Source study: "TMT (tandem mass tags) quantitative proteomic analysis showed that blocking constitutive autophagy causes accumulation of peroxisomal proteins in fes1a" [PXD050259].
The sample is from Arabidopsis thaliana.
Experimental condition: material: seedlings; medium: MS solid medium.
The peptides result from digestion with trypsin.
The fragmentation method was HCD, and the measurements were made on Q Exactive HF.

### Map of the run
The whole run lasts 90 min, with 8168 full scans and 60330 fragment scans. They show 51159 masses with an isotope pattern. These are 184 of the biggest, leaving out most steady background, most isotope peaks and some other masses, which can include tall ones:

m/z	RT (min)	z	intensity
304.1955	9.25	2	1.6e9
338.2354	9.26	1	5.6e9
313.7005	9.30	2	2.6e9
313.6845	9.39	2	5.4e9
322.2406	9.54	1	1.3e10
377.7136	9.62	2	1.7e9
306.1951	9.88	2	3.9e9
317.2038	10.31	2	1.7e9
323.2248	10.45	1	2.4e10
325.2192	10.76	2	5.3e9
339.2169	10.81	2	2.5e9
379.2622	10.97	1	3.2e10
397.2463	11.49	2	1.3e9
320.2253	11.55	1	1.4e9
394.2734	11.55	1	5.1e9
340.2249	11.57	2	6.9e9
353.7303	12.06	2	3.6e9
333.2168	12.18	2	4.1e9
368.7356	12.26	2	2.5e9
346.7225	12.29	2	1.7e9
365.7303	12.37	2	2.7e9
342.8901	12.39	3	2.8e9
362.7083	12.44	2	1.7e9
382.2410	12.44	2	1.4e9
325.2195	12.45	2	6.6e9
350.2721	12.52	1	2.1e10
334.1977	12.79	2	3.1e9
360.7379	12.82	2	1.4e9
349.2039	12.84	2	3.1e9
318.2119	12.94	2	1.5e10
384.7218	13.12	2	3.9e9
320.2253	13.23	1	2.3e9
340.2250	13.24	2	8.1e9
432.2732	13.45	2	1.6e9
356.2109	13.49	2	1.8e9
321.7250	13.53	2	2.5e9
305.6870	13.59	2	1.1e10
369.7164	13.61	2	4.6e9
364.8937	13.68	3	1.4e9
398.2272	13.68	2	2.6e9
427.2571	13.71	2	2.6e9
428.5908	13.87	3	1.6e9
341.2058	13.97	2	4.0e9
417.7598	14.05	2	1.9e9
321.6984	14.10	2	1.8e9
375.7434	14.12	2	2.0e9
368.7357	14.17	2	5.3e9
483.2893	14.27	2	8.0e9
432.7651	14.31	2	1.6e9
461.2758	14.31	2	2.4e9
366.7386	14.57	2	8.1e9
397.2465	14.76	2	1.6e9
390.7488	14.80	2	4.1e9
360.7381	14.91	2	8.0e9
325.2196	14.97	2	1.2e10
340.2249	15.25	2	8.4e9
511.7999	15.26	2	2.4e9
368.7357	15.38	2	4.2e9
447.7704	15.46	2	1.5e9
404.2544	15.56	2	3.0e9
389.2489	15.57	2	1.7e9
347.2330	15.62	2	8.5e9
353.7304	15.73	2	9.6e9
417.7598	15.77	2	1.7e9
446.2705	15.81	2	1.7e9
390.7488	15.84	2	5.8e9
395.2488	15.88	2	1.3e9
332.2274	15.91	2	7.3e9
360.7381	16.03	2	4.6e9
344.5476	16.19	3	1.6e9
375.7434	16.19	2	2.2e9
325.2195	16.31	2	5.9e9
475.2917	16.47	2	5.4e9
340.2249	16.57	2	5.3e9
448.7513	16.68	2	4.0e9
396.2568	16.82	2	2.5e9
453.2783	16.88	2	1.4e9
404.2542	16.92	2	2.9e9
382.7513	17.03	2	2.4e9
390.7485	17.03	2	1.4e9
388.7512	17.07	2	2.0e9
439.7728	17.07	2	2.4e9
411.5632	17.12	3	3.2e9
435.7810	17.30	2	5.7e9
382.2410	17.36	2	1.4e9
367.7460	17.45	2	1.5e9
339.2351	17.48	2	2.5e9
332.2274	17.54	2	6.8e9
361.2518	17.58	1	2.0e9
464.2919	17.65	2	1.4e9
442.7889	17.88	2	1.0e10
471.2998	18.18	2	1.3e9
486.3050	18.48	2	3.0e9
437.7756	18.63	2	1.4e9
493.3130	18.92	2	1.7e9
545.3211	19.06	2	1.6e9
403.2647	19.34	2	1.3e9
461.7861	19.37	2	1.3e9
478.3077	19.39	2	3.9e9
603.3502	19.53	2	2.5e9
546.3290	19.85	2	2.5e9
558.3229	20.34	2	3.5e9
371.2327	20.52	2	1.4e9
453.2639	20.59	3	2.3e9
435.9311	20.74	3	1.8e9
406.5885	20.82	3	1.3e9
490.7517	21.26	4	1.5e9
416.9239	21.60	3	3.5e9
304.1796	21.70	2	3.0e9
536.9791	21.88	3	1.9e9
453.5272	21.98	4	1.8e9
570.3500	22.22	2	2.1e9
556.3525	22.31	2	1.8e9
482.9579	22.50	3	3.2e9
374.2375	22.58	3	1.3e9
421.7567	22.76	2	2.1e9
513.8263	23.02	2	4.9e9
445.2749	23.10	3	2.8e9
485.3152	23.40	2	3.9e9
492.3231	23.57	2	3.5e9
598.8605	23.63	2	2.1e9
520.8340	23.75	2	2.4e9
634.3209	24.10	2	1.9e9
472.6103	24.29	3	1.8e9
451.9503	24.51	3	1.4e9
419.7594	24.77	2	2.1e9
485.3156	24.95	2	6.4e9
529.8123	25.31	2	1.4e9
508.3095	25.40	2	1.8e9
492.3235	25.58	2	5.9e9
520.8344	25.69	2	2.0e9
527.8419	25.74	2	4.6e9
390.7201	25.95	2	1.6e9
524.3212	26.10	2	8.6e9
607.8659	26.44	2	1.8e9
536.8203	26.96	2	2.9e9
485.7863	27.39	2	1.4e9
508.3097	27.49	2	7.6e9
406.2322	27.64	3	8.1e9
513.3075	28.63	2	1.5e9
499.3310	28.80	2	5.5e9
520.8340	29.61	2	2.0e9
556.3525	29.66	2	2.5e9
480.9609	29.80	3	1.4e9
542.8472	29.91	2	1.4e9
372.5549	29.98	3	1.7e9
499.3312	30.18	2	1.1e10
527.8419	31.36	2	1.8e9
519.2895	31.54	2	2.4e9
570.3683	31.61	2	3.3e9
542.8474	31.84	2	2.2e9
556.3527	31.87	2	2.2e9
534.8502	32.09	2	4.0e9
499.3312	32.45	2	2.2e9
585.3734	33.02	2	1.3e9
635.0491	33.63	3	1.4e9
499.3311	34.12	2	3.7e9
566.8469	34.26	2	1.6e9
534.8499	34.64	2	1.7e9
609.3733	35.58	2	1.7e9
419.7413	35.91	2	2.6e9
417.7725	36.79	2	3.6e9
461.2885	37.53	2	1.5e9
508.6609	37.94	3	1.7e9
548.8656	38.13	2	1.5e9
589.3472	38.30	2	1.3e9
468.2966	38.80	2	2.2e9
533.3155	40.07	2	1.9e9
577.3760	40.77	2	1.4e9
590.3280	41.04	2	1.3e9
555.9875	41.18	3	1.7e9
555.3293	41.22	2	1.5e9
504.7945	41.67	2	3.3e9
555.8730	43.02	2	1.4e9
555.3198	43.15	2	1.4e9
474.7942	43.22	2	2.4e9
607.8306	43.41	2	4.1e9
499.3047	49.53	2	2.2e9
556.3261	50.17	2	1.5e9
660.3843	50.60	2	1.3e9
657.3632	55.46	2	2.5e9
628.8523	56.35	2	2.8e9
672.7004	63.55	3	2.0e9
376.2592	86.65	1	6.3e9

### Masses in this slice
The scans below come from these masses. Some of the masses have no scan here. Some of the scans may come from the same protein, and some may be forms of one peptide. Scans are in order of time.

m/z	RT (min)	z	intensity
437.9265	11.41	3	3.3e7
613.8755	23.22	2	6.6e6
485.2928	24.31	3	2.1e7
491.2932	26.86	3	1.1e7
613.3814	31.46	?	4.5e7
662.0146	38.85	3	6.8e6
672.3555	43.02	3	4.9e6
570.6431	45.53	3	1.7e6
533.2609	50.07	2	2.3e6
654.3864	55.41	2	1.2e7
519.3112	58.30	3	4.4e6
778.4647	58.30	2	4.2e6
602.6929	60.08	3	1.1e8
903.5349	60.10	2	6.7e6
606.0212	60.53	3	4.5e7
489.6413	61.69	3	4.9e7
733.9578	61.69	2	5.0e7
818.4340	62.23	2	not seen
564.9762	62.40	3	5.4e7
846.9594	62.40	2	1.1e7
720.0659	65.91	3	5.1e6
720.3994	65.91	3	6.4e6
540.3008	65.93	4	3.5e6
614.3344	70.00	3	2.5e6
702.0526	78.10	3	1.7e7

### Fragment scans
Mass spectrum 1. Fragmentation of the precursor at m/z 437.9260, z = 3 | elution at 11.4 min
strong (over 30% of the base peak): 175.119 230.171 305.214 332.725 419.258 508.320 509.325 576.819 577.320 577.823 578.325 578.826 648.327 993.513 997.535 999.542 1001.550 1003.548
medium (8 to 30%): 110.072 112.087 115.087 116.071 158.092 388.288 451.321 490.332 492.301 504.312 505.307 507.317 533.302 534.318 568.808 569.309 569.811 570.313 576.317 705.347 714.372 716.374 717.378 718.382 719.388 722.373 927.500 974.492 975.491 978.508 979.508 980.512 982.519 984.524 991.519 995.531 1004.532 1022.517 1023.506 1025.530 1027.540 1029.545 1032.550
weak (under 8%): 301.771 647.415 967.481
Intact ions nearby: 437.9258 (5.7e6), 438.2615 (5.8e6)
Match: [TMTpro]-GGNDGRK[TMTpro]
Assignment confidence: weak
Other candidates: nothing close
Peaks accounted for:
ion	m/z
imm(R-NH3)	112.087
whole tag	305.214
y3++	332.725
b2	419.258
y1	451.321
a3	505.307
b3	533.302
y3-NH3	647.415
b4	648.327
b5	705.347

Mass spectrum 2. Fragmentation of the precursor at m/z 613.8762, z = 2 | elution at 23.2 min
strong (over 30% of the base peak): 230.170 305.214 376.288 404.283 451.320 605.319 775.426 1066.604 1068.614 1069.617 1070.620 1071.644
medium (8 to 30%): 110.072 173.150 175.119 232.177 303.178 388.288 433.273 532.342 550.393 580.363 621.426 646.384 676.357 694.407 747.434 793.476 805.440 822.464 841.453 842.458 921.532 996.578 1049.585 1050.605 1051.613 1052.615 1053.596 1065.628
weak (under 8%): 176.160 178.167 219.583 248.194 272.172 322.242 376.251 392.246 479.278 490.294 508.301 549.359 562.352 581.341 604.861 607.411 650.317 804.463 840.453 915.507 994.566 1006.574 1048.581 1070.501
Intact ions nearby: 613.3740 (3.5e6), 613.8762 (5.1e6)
Match: [TMTpro]-GAGEGVK[TMTpro] selected as M+1
Assignment confidence: strong
Other candidates: nothing close
Peaks accounted for:
ion	m/z
whole tag	305.214
b2	433.273
y1	451.320
b3	490.294
y2	550.393
precursor-NH3++	604.861
y3	607.411
b5	676.357
a6	747.434
b6	775.426
y5	793.476

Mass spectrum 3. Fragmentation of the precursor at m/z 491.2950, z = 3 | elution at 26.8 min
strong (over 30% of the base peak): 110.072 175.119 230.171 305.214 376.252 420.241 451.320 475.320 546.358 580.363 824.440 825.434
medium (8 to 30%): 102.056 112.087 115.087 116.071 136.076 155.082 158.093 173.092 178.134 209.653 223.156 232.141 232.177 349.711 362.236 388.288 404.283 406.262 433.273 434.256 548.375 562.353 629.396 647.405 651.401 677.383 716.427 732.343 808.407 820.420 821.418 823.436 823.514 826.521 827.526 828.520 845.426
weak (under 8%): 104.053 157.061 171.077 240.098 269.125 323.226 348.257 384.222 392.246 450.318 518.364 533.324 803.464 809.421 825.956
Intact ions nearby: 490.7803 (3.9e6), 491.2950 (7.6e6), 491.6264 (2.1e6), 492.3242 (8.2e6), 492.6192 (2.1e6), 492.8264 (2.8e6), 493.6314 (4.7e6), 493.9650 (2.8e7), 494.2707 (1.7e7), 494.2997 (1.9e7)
Match: [TMTpro]-AVATSSAEK[TMTpro]
Assignment confidence: strong
Other candidates: nothing close
Peaks accounted for:
ion	m/z
imm(E)	102.056
whole tag	305.214
a1	348.257
b1	376.252
y1	451.320
b2	475.320
a3	518.364
b3	546.358
y2-H2O	562.353
y2	580.363
b4-H2O	629.396
b4	647.405
y3	651.401
b5-H2O	716.427
b6-H2O	803.464

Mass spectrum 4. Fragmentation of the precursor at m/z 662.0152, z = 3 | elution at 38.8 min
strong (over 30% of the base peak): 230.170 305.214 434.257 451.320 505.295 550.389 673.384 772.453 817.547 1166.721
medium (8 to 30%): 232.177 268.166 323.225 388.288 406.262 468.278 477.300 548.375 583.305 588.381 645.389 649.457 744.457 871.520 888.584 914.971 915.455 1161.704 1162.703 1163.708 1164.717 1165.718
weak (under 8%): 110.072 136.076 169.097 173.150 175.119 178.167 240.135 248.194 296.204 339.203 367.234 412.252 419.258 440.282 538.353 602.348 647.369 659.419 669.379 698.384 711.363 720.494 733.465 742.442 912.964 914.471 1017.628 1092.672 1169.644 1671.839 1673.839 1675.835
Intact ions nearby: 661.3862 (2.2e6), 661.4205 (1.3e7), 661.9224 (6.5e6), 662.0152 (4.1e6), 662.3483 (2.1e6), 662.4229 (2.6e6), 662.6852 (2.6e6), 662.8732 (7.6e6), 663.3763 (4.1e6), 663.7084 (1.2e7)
Match: [TMTpro]-YFSGETGDRESK[TMTpro]
Assignment confidence: strong
Other candidates: nothing close
Peaks accounted for:
ion	m/z
imm(Y)	136.076
whole tag	305.214
y4++	412.252
a1	440.282
y1	451.320
b1	468.278
y2	538.353
Further peaks fit a co-eluting peptide: [TMTpro]-EAPAVVK[TMTpro], charge 2, m/z 661.42; its peaks: b2 505.295, y2 550.389, b3 602.348, y3 649.457, b4 673.384, y4 720.494, b5 772.453, y5 817.547, b6 871.520, y6 888.584

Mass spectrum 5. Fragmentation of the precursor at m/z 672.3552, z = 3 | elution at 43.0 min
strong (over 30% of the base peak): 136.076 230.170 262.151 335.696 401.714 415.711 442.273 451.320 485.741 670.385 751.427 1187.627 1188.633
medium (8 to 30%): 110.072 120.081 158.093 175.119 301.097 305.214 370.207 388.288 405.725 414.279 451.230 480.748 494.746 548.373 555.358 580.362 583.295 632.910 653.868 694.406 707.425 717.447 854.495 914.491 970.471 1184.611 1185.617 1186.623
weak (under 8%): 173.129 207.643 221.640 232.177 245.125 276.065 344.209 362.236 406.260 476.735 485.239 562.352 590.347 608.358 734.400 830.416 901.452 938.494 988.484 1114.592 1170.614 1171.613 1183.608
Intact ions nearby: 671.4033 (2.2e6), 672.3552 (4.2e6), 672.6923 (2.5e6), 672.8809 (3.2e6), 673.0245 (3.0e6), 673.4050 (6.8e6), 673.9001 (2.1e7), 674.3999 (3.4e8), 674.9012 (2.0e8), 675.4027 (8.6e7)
Match: [TMTpro]-HIDC[Carbamidomethyl]ASIYGNEK[TMTpro]
Assignment confidence: very strong
Other candidates: nothing close
Peaks accounted for:
ion	m/z
imm(H)	110.072
imm(Y)	136.076
b1++	221.640
internal DC[Carbamidomethyl]	276.065
whole tag	305.214
b3++	335.696
a1	414.279
b4++	415.711
b1	442.273
b5++	451.230
y1	451.320
b6-H2O++	485.741
b6++	494.746
b2	555.358
y2-H2O	562.352
y2	580.362
b3	670.385
y3	694.406
y4-NH3	734.400
y4	751.427
b4	830.416
b5	901.452
y5	914.491
b6-H2O	970.471
b6	988.484

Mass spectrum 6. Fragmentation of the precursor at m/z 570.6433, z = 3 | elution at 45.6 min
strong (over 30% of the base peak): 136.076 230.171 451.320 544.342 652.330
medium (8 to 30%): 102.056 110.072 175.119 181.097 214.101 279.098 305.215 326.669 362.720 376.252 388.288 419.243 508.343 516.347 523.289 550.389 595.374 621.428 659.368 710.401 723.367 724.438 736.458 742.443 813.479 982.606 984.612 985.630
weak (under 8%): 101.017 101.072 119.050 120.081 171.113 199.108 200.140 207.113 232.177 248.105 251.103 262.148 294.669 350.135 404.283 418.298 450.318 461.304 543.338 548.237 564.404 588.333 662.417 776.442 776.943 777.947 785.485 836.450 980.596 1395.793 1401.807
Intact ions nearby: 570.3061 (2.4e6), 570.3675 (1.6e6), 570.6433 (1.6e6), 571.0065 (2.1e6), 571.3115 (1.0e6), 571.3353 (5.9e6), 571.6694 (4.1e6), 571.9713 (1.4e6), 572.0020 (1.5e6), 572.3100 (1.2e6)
Match: [TMTpro]-AM[Oxidation]EALYDSGK[TMTpro] selected as M+1
Assignment confidence: very strong
Other candidates: nothing close
Peaks accounted for:
ion	m/z
imm(E)	102.056
imm(Y)	136.076
whole tag	305.215
b1	376.252
y1	451.320
y2	508.343
b2	523.289
b3-CH4SO	588.333
y3	595.374
b3	652.330
b4-CH4SO	659.368
y4	710.401
b4	723.367
b5	836.450

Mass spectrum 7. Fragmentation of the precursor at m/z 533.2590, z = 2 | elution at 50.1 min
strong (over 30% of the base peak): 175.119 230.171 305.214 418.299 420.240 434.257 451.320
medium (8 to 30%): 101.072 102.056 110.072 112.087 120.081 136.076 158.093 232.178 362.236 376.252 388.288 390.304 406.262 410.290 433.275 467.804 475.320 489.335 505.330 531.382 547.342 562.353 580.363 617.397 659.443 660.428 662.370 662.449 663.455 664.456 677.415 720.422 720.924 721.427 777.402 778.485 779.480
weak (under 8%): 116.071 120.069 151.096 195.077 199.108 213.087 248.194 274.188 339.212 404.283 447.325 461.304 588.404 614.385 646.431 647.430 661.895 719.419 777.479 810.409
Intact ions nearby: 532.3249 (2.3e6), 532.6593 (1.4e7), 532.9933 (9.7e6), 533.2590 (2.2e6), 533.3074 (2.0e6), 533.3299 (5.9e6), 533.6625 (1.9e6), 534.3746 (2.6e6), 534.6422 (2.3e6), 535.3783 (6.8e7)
Match: none found

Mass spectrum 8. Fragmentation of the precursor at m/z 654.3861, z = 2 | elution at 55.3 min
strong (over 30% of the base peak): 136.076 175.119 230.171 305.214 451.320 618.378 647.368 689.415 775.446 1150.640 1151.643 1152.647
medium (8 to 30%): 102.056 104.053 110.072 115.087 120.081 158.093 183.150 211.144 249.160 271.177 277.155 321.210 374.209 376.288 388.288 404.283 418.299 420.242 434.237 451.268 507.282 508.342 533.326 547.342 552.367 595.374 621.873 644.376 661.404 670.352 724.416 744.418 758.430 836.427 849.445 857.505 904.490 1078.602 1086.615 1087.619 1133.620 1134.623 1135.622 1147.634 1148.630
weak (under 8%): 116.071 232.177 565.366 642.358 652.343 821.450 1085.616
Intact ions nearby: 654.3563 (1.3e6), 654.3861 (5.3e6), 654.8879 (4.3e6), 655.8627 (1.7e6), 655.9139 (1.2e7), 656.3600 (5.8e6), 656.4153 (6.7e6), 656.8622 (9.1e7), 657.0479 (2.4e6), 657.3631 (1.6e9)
Match: [TMTpro]-VENPIYLR
Assignment confidence: very strong
Other candidates: nothing close
Peaks accounted for:
ion	m/z
imm(E)	102.056
imm(Y)	136.076
y1-NH3	158.093
y1	175.119
y2-NH3	271.177
whole tag	305.214
internal PIY	374.209
a1	376.288
b1	404.283
y3-NH3	434.237
y3	451.268
b2	533.326
y5-NH3	644.376
b3	647.368
y5	661.404
b4	744.418
y6	775.446
b5	857.505
y7	904.490

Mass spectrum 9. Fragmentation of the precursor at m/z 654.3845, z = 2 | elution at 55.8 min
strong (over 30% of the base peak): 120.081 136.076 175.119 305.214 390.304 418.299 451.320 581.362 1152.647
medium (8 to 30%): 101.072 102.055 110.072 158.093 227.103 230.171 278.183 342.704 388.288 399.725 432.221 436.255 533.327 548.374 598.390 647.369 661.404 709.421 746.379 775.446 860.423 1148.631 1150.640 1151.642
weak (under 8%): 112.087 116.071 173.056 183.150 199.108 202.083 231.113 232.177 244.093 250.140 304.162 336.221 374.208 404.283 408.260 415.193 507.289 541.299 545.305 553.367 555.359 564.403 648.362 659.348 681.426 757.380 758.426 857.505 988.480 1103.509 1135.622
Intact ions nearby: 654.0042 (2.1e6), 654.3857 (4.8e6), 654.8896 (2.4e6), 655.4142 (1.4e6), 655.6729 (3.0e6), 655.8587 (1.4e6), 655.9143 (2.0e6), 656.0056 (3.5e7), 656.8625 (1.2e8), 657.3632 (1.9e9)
Same precursor as scan 8. Recurring here: that scan's b1, b2, b3, b5, y1, y5 and y6.
Match: [TMTpro]-VENPIYLR
Assignment confidence: very strong
Other candidates: nothing close
Peaks accounted for:
ion	m/z
imm(E)	102.055
imm(R-NH3)	112.087
imm(Y)	136.076
y1-NH3	158.093
y1	175.119
whole tag	305.214
internal PIY	374.208
b1	404.283
b2	533.327
b3	647.369
y5	661.404
y6-NH3	758.426
y6	775.446
b5	857.505

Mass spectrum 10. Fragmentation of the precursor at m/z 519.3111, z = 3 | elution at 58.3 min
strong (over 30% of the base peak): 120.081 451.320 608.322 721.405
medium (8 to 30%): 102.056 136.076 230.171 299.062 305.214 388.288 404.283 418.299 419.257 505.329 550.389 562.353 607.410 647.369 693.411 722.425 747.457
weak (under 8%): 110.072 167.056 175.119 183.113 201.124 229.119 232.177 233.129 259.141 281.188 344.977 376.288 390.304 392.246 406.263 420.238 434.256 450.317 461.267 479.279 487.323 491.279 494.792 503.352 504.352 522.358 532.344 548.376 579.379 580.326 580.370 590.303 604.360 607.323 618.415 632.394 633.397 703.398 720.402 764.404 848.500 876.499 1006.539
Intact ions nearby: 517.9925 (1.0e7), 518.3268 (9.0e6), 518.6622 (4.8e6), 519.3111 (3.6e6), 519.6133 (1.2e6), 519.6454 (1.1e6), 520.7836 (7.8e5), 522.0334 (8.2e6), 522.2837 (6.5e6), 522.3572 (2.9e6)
Match: [TMTpro]-SSELLDGVK[TMTpro]
Assignment confidence: very strong
Other candidates: nothing close
Peaks accounted for:
ion	m/z
imm(E)	102.056
internal LD-CO	201.124
internal LD	229.119
whole tag	305.214
b1	392.246
y1	451.320
b2-H2O	461.267
b2	479.279
y2	550.389
a3	580.326
y3	607.410
b3	608.322
a4	693.411
b4-H2O	703.398
b4	721.405
b7	1006.539

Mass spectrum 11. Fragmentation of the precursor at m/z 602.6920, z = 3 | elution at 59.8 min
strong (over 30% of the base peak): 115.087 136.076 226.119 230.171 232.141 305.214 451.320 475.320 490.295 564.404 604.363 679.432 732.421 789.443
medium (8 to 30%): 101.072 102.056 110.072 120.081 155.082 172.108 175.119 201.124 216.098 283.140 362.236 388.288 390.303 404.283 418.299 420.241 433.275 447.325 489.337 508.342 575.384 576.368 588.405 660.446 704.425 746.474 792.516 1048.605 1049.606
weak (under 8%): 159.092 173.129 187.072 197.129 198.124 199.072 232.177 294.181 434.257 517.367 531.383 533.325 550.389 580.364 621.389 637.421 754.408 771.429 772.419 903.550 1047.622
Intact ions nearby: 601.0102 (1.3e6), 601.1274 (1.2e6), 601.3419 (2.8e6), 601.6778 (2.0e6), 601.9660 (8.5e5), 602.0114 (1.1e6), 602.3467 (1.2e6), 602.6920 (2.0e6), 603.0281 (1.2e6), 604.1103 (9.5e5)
Match: [TMTpro]-GIEQGPQIDLK[TMTpro]
Assignment confidence: very strong
Other candidates: nothing close
Peaks accounted for:
ion	m/z
imm(Q)	101.072
imm(E)	102.056
internal QGP	283.140
whole tag	305.214
b1	362.236
a2	447.325
y1	451.320
b2	475.320
y2	564.404
a3	576.368
b3	604.363
y3	679.432
a4	704.425
b4	732.421
b5-H2O	771.429
b5-NH3	772.419
b5	789.443
y4	792.516
y5-NH3	903.550

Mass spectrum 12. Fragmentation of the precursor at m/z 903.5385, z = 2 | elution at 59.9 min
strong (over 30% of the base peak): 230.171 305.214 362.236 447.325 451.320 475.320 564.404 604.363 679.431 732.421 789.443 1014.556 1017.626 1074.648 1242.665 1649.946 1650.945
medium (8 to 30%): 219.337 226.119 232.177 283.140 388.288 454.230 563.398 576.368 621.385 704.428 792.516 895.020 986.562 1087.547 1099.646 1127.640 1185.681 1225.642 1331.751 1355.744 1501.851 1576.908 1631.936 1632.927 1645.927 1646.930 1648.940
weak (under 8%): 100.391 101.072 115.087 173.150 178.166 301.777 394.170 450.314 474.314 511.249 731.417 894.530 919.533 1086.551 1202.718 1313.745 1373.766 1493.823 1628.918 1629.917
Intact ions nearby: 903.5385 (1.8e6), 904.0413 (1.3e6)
The same neutral mass as scan 11, in a different charge state and at about the same time. Shared peaks include that scan's b2, b3, b4, b5, y1, y2, y3 and y4.
Match: [TMTpro]-GIEQGPQIDLK[TMTpro]
Assignment confidence: very strong
Other candidates: nothing close
Peaks accounted for:
ion	m/z
imm(Q)	101.072
internal PQ	226.119
internal QGP	283.140
whole tag	305.214
b1	362.236
a2	447.325
y1	451.320
internal PQID	454.230
b2	475.320
y2	564.404
a3	576.368
b3	604.363
y3	679.431
a4	704.428
b4	732.421
b5	789.443
y4	792.516
precursor-H2O++	894.530
precursor-NH3++	895.020
a7	986.562
b7	1014.556
y6	1017.626
y7	1074.648
a8	1099.646
b8	1127.640
y8-NH3	1185.681
y8	1202.718
b9-NH3	1225.642
b9	1242.665
y9-H2O	1313.745
y9	1331.751
b10	1355.744

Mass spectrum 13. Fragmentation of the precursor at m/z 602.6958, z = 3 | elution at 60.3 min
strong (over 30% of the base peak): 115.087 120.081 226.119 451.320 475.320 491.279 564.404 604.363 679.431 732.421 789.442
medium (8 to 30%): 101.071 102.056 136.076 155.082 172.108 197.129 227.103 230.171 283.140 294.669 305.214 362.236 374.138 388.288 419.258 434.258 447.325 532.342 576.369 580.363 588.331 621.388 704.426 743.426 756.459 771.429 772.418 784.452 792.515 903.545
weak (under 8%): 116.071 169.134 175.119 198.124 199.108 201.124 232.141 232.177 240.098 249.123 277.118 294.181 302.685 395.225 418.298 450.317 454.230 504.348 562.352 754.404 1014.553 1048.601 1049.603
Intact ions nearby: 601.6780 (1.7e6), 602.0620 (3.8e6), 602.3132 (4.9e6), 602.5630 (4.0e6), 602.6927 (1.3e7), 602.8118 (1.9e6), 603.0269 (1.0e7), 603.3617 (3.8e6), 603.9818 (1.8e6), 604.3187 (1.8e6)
The same neutral mass as scan 12, in a different charge state and at about the same time. Recurring here: that scan's b3, b4, b5, b7, y1, y2, y3 and y4.
Match: [TMTpro]-GIEQGPQIDLK[TMTpro]
Assignment confidence: strong
Other candidates: nothing close
Peaks accounted for:
ion	m/z
imm(Q)	101.071
imm(E)	102.056
internal GP	155.082
internal PQ-CO	198.124
internal PQ	226.119
internal QGP	283.140
whole tag	305.214
b1	362.236
a2	447.325
y1	451.320
internal PQID	454.230
b2	475.320
y2	564.404
a3	576.369
b3	604.363
y3	679.431
a4	704.426
b4	732.421
b5-H2O	771.429
b5-NH3	772.418
b5	789.442
y4	792.515
y5-NH3	903.545
b7	1014.553

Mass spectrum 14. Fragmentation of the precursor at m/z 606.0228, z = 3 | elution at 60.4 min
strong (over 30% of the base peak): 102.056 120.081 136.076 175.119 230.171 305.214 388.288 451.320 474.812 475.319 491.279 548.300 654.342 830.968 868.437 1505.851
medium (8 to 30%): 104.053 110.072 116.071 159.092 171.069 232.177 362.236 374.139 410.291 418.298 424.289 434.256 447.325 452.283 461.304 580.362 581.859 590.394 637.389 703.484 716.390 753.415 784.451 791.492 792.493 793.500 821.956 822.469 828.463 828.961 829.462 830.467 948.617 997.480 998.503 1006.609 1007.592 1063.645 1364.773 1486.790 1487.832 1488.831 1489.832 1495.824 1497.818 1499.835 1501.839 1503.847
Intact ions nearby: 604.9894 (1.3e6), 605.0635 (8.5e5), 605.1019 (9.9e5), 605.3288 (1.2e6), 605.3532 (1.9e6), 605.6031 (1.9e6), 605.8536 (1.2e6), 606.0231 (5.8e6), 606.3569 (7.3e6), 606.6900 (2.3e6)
Match: [TMTpro]-FSDVDEVIK[TMTpro]R
Assignment confidence: very strong
Other candidates: nothing close
Peaks accounted for:
ion	m/z
imm(E)	102.056
imm(F)	120.081
y1	175.119
whole tag	305.214
y4++	410.291
a1	424.289
b1	452.283
y5++	474.812
y7++	581.859
y2-NH3	590.394
b3	654.342
y3-NH3	703.484
b4	753.415
b5	868.437
y5	948.617
b6	997.480
y6	1063.645
y9	1364.773

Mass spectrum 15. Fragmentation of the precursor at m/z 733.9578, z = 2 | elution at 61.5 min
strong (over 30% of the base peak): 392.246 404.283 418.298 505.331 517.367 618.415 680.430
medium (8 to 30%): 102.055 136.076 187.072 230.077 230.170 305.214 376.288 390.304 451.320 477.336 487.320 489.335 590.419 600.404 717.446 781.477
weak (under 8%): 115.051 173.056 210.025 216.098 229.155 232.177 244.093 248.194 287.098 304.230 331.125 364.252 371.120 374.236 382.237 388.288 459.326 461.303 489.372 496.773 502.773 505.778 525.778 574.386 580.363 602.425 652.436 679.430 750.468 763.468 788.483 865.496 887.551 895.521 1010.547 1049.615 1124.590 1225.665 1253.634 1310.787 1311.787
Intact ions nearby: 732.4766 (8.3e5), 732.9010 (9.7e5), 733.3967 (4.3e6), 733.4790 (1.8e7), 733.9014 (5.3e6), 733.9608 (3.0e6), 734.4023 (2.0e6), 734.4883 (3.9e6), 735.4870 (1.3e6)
Match: [TMTpro]-LALDAVEK[TMTpro]
Assignment confidence: weak
Other candidates: [TMTpro]-ALLDAVEK[TMTpro] - very weak
The order of two neighbouring residues is in doubt.
Peaks accounted for, taking the likeliest candidate:
ion	m/z
imm(E)	102.055
whole tag	305.214
a1	390.304
b1	418.298
y1	451.320
b2	489.335
y2	580.363
b3	602.425
y3	679.430
b4	717.446
y4	750.468
b5	788.483
y5	865.496
b6	887.551
y7	1049.615

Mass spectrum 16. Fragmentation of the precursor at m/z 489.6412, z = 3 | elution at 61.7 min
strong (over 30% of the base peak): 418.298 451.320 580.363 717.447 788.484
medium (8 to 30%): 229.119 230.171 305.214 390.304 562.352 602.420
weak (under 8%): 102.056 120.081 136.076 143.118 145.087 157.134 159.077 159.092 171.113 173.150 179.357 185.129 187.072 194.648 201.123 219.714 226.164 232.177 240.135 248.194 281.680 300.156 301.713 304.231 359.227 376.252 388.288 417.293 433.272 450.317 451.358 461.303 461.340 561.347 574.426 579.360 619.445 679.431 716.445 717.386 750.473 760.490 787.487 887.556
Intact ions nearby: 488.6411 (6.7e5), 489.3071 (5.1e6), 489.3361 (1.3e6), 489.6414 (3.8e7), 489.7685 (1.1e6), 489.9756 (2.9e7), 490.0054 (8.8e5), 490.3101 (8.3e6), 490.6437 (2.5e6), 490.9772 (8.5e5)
Match: [TMTpro]-ALLDAVEK[TMTpro]
Assignment confidence: very strong
Other candidates: nothing close
Peaks accounted for:
ion	m/z
imm(E)	102.056
internal AV-CO	143.118
internal DA-CO	159.077
internal AV	171.113
internal DA	187.072
internal LD-CO	201.123
y1++	226.164
internal LD	229.119
y2-H2O++	281.680
internal LDA	300.156
whole tag	305.214
b1	376.252
y1	451.320
a2	461.340
y2-H2O	562.352
a3	574.426
y2	580.363
b3	602.420
y3	679.431
b4	717.447
y4	750.473
a5	760.490
b5	788.484
b6	887.556

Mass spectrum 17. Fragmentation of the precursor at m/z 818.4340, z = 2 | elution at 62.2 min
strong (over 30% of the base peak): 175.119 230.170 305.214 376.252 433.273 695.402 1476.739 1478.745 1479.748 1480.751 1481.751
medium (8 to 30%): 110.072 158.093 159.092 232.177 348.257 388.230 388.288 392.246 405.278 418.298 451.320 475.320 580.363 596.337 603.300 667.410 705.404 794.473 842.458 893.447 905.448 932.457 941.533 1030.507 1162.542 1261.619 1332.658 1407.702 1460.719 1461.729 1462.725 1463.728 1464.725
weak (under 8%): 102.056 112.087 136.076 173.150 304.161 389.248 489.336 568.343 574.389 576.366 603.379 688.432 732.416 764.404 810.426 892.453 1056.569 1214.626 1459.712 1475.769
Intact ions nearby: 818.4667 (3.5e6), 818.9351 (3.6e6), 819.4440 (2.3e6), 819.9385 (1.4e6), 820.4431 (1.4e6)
Match: [TMTpro]-IENGSSVNINER
Assignment confidence: weak
Other candidates: [TMTpro]-IENAC[Carbamidomethyl]FSVHVR - very weak
More than one peptide fits the precursor and some of the fragments.
Peaks accounted for, taking the likeliest candidate:
ion	m/z
imm(E)	102.056
imm(R-NH3)	112.087
y1-NH3	158.093
y1	175.119
y2	304.161
whole tag	305.214
b1	418.298
b11	1461.729
b11 iso1	1462.725
b11 iso2	1463.728
b11 iso3	1464.725

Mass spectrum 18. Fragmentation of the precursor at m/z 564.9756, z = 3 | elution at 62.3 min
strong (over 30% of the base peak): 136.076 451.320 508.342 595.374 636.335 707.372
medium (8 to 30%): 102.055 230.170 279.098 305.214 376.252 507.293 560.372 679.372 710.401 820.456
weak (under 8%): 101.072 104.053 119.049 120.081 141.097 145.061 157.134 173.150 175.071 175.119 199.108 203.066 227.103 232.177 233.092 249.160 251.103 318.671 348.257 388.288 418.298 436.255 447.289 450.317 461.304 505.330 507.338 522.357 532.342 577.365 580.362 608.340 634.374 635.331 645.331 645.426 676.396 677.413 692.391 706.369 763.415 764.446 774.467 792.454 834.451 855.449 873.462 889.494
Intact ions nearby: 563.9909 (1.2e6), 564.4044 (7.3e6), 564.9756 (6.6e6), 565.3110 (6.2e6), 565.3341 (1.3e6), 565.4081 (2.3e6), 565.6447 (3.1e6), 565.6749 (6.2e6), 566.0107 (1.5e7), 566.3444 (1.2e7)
Match: [TMTpro]-AMEALYDSGK[TMTpro]
Assignment confidence: very strong
Other candidates: nothing close
Peaks accounted for:
ion	m/z
imm(E)	102.055
imm(M)	104.053
imm(Y)	136.076
internal SG	145.061
internal DS-CO	175.071
internal DS	203.066
internal YD-CO	251.103
internal YD	279.098
whole tag	305.214
a1	348.257
b1	376.252
y1	451.320
b2	507.293
y2	508.342
y3-H2O	577.365
y3	595.374
a3	608.340
b3	636.335
a4	679.372
y4-H2O	692.391
b4	707.372
y4	710.401
b5	820.456
y5-H2O	855.449
y5	873.462

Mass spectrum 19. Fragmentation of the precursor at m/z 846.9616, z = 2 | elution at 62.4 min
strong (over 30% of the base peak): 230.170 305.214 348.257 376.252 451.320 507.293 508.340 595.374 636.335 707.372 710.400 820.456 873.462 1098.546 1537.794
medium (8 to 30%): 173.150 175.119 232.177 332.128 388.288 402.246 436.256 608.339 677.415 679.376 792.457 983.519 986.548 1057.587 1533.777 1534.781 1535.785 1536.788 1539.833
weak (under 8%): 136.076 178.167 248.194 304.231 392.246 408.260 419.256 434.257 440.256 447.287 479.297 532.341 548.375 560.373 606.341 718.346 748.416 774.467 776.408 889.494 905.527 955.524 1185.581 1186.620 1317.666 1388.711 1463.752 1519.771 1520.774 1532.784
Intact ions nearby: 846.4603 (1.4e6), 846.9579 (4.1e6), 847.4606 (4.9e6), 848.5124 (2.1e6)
Same neutral mass as scan 18, in a different charge state and at about the same time. Shared peaks include scan 18's b3, b4, b5, y1, y2, y3, y4 and y5.
Match: [TMTpro]-AMEALYDSGK[TMTpro]
Assignment confidence: very strong
Other candidates: nothing close
Peaks accounted for:
ion	m/z
imm(Y)	136.076
whole tag	305.214
internal MEA	332.128
a1	348.257
b1	376.252
y1	451.320
a2	479.297
b2	507.293
y2	508.340
y3	595.374
a3	608.339
b3	636.335
a4	679.376
b4	707.372
y4	710.400
a5	792.457
b5	820.456
y5	873.462
a6	955.524
b6	983.519
y6	986.548
y7	1057.587
b7	1098.546
b8	1185.581
y8	1186.620
y9	1317.666

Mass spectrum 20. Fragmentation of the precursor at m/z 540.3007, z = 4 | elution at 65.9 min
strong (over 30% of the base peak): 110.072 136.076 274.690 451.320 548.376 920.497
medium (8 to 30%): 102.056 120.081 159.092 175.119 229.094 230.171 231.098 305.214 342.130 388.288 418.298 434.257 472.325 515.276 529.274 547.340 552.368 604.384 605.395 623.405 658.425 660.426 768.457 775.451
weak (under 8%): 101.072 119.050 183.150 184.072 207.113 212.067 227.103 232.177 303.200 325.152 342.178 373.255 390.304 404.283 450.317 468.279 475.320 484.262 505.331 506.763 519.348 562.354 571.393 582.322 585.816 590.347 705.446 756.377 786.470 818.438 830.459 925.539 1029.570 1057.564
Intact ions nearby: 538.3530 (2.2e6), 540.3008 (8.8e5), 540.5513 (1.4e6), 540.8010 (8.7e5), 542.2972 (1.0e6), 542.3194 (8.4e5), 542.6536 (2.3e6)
Match: [TMTpro]-LWSNDHLPEDVPK[TMTpro]
Assignment confidence: very strong
Other candidates: nothing close
Peaks accounted for:
ion	m/z
imm(E)	102.056
imm(H)	110.072
imm(W)	159.092
internal PE	227.103
y2++	274.690
whole tag	305.214
internal PED	342.130
a1	390.304
b1	418.298
y1	451.320
b6++	529.274
y2	548.376
b7++	585.816
b2	604.384
b10++	756.377

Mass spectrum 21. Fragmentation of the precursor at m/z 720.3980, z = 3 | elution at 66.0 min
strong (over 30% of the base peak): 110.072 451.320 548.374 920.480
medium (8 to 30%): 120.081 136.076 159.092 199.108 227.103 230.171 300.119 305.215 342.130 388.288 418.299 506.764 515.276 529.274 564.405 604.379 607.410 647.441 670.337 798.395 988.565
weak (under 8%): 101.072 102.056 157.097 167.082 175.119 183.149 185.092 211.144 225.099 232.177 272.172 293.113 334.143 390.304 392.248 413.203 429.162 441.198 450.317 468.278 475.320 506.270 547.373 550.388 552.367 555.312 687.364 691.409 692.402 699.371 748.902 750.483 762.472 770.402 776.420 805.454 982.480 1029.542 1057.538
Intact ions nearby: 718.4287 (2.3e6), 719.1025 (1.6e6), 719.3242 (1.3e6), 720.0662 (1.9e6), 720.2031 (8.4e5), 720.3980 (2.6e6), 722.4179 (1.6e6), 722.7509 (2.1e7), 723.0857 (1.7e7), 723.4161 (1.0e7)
Match: [TMTpro]-LWSNDHLPEDVPK[TMTpro] selected as M+1
Assignment confidence: very strong
Other candidates: nothing close
Peaks accounted for:
ion	m/z
imm(E)	102.056
imm(H)	110.072
imm(W)	159.092
internal LP-CO	183.149
internal PE-CO	199.108
internal LP	211.144
internal PE	227.103
whole tag	305.215
internal PED	342.130
a1	390.304
b1	418.299
internal PEDV	441.198
y1	451.320
b6++	529.274
y2	548.374
b2	604.379
y3	647.441
b3	691.409
y4	762.472
b4	805.454
b5	920.480
y6	988.565
a6	1029.542
b6	1057.538

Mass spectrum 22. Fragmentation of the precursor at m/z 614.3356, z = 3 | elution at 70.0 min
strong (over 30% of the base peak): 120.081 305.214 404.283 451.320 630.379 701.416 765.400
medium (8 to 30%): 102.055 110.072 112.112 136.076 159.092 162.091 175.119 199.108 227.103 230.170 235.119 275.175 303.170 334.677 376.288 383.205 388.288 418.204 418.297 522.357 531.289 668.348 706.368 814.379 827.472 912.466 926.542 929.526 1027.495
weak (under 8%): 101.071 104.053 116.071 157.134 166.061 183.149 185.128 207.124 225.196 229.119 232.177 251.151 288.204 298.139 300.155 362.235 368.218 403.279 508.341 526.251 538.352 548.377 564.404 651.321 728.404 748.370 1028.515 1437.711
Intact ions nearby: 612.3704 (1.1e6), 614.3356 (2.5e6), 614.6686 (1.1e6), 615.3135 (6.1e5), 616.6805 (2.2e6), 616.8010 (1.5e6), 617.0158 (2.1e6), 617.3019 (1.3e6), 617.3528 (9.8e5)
Match: [TMTpro]-VPEALDFPHLNER
Assignment confidence: very strong
Other candidates: nothing close
Peaks accounted for:
ion	m/z
imm(E)	102.055
imm(H)	110.072
imm(F)	120.081
internal AL-CO	157.134
y1	175.119
internal AL	185.128
internal PE-CO	199.108
internal PH-CO	207.124
internal PE	227.103
internal LD	229.119
internal PH	235.119
internal HL	251.151
internal PEA	298.139
internal ALD	300.155
whole tag	305.214
y5++	334.677
a1	376.288
y6++	383.205
b1	404.283
y3	418.204
internal PEALD	526.251
y4	531.289
b3	630.379
y5-NH3	651.321
y5	668.348
b4	701.416
y6-NH3	748.370
y6	765.400
y7	912.466
b6	929.526
y8	1027.495
y12	1437.711

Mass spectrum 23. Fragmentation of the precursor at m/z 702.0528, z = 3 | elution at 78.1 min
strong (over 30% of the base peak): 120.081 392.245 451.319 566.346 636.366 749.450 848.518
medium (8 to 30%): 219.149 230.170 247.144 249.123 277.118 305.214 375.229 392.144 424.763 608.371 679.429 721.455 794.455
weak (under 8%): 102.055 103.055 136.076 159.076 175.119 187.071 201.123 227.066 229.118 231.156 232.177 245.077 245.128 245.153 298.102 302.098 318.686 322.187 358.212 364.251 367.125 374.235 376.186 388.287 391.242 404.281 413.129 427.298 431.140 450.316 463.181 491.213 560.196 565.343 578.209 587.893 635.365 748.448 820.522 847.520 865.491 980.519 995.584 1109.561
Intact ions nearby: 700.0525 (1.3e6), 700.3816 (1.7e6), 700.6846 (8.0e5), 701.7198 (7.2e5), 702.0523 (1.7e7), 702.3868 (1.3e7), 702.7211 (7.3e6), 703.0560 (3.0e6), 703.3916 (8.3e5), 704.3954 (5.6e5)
Match: [TMTpro]-SPFIVFEDADIDK[TMTpro]
Assignment confidence: very strong
Other candidates: nothing close
Peaks accounted for:
ion	m/z
imm(E)	102.055
imm(F)	120.081
internal DA-CO	159.076
internal DA	187.071
internal DI-CO	201.123
internal VF-CO	219.149
internal ED-H2O	227.066
internal DI	229.118
internal ED	245.077
internal PF	245.128
internal VF	247.144
internal FE-CO	249.123
internal FE	277.118
internal DAD	302.098
whole tag	305.214
internal PFI	358.212
a1	364.251
internal VFE	376.186
internal FED	392.144
b1	392.245
internal EDAD	431.140
y1	451.319
internal FEDA	463.181
internal VFED	491.213
y2	566.346
a3	608.371
b3	636.366
y3	679.429
a4	721.455
b4	749.450
y4	794.455
a5	820.522
b5	848.518
y5	865.491
y6	980.519
b6	995.584
y7	1109.561

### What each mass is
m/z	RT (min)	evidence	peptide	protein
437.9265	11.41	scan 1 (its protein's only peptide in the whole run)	[TMTpro]-GGNDGRK[TMTpro] (uncertain)	SCAR2, if the peptide is right (rests on one peptide)
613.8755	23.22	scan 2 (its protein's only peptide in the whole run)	[TMTpro]-GAGEGVK[TMTpro] selected as M+1	hypothetical protein (A0A7G2FAL5) (rests on one peptide)
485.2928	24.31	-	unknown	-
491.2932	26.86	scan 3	[TMTpro]-AVATSSAEK[TMTpro]	At5g58410
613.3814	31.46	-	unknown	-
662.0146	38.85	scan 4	[TMTpro]-YFSGETGDRESK[TMTpro]	ABCI7
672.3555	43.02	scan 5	[TMTpro]-HIDC[Carbamidomethyl]ASIYGNEK[TMTpro]	AKR4C8
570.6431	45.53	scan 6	[TMTpro]-AM[Oxidation]EALYDSGK[TMTpro] selected as M+1	AKR4C8 (or a close relative)
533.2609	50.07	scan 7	unknown	-
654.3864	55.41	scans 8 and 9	[TMTpro]-VENPIYLR	ABCI7
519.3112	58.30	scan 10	[TMTpro]-SSELLDGVK[TMTpro]	At5g58410
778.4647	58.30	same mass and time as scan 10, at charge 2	[TMTpro]-SSELLDGVK[TMTpro]	At5g58410
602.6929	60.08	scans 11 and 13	[TMTpro]-GIEQGPQIDLK[TMTpro]	ALDH2B4
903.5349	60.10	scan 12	[TMTpro]-GIEQGPQIDLK[TMTpro]	ALDH2B4
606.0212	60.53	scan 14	[TMTpro]-FSDVDEVIK[TMTpro]R	ALDH2B4
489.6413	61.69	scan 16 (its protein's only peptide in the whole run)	[TMTpro]-ALLDAVEK[TMTpro]	HIC (or a close relative) (rests on one peptide)
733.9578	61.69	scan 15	[TMTpro]-LALDAVEK[TMTpro] (uncertain)	-
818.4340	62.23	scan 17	[TMTpro]-IENGSSVNINER (uncertain)	-
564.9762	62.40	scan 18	[TMTpro]-AMEALYDSGK[TMTpro]	AKR4C8 (or a close relative)
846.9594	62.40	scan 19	[TMTpro]-AMEALYDSGK[TMTpro]	AKR4C8 (or a close relative)
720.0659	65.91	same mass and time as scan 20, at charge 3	[TMTpro]-LWSNDHLPEDVPK[TMTpro]	AKR4C8
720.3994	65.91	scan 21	[TMTpro]-LWSNDHLPEDVPK[TMTpro] selected as M+1	AKR4C8
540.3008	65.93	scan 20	[TMTpro]-LWSNDHLPEDVPK[TMTpro]	AKR4C8
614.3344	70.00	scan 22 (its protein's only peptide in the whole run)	[TMTpro]-VPEALDFPHLNER	hypothetical protein (A0A7G2ET22) (rests on one peptide)
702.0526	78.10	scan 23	[TMTpro]-SPFIVFEDADIDK[TMTpro]	ALDH2B4

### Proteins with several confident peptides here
- Scans 3 and 10: 2 peptides of E3 ubiquitin-protein ligase listerin (At5g58410, Q9FGI1). These scans cover residues 273-281 and 597-605 of its 1873 residues.
- Scans 4, 8 and 9: 2 peptides of Protein ABCI7, chloroplastic (ABCI7, Q9LQK7). These scans cover residues 200-219 of its 475 residues.
- Scans 5, 6, 18, 19, 20 and 21: 3 peptides of Aldo-keto reductase family 4 member C8 (AKR4C8, O80944). These scans cover residues 41-52, 78-90 and 138-147 of its 311 residues. 1 of the peptides could also come from a close relative.
- Scans 11, 12, 13, 14 and 23: 3 peptides of Aldehyde dehydrogenase family 2 member B4, mitochondrial (ALDH2B4, Q9SU63). These scans cover residues 310-322, 375-385 and 447-456 of its 538 residues.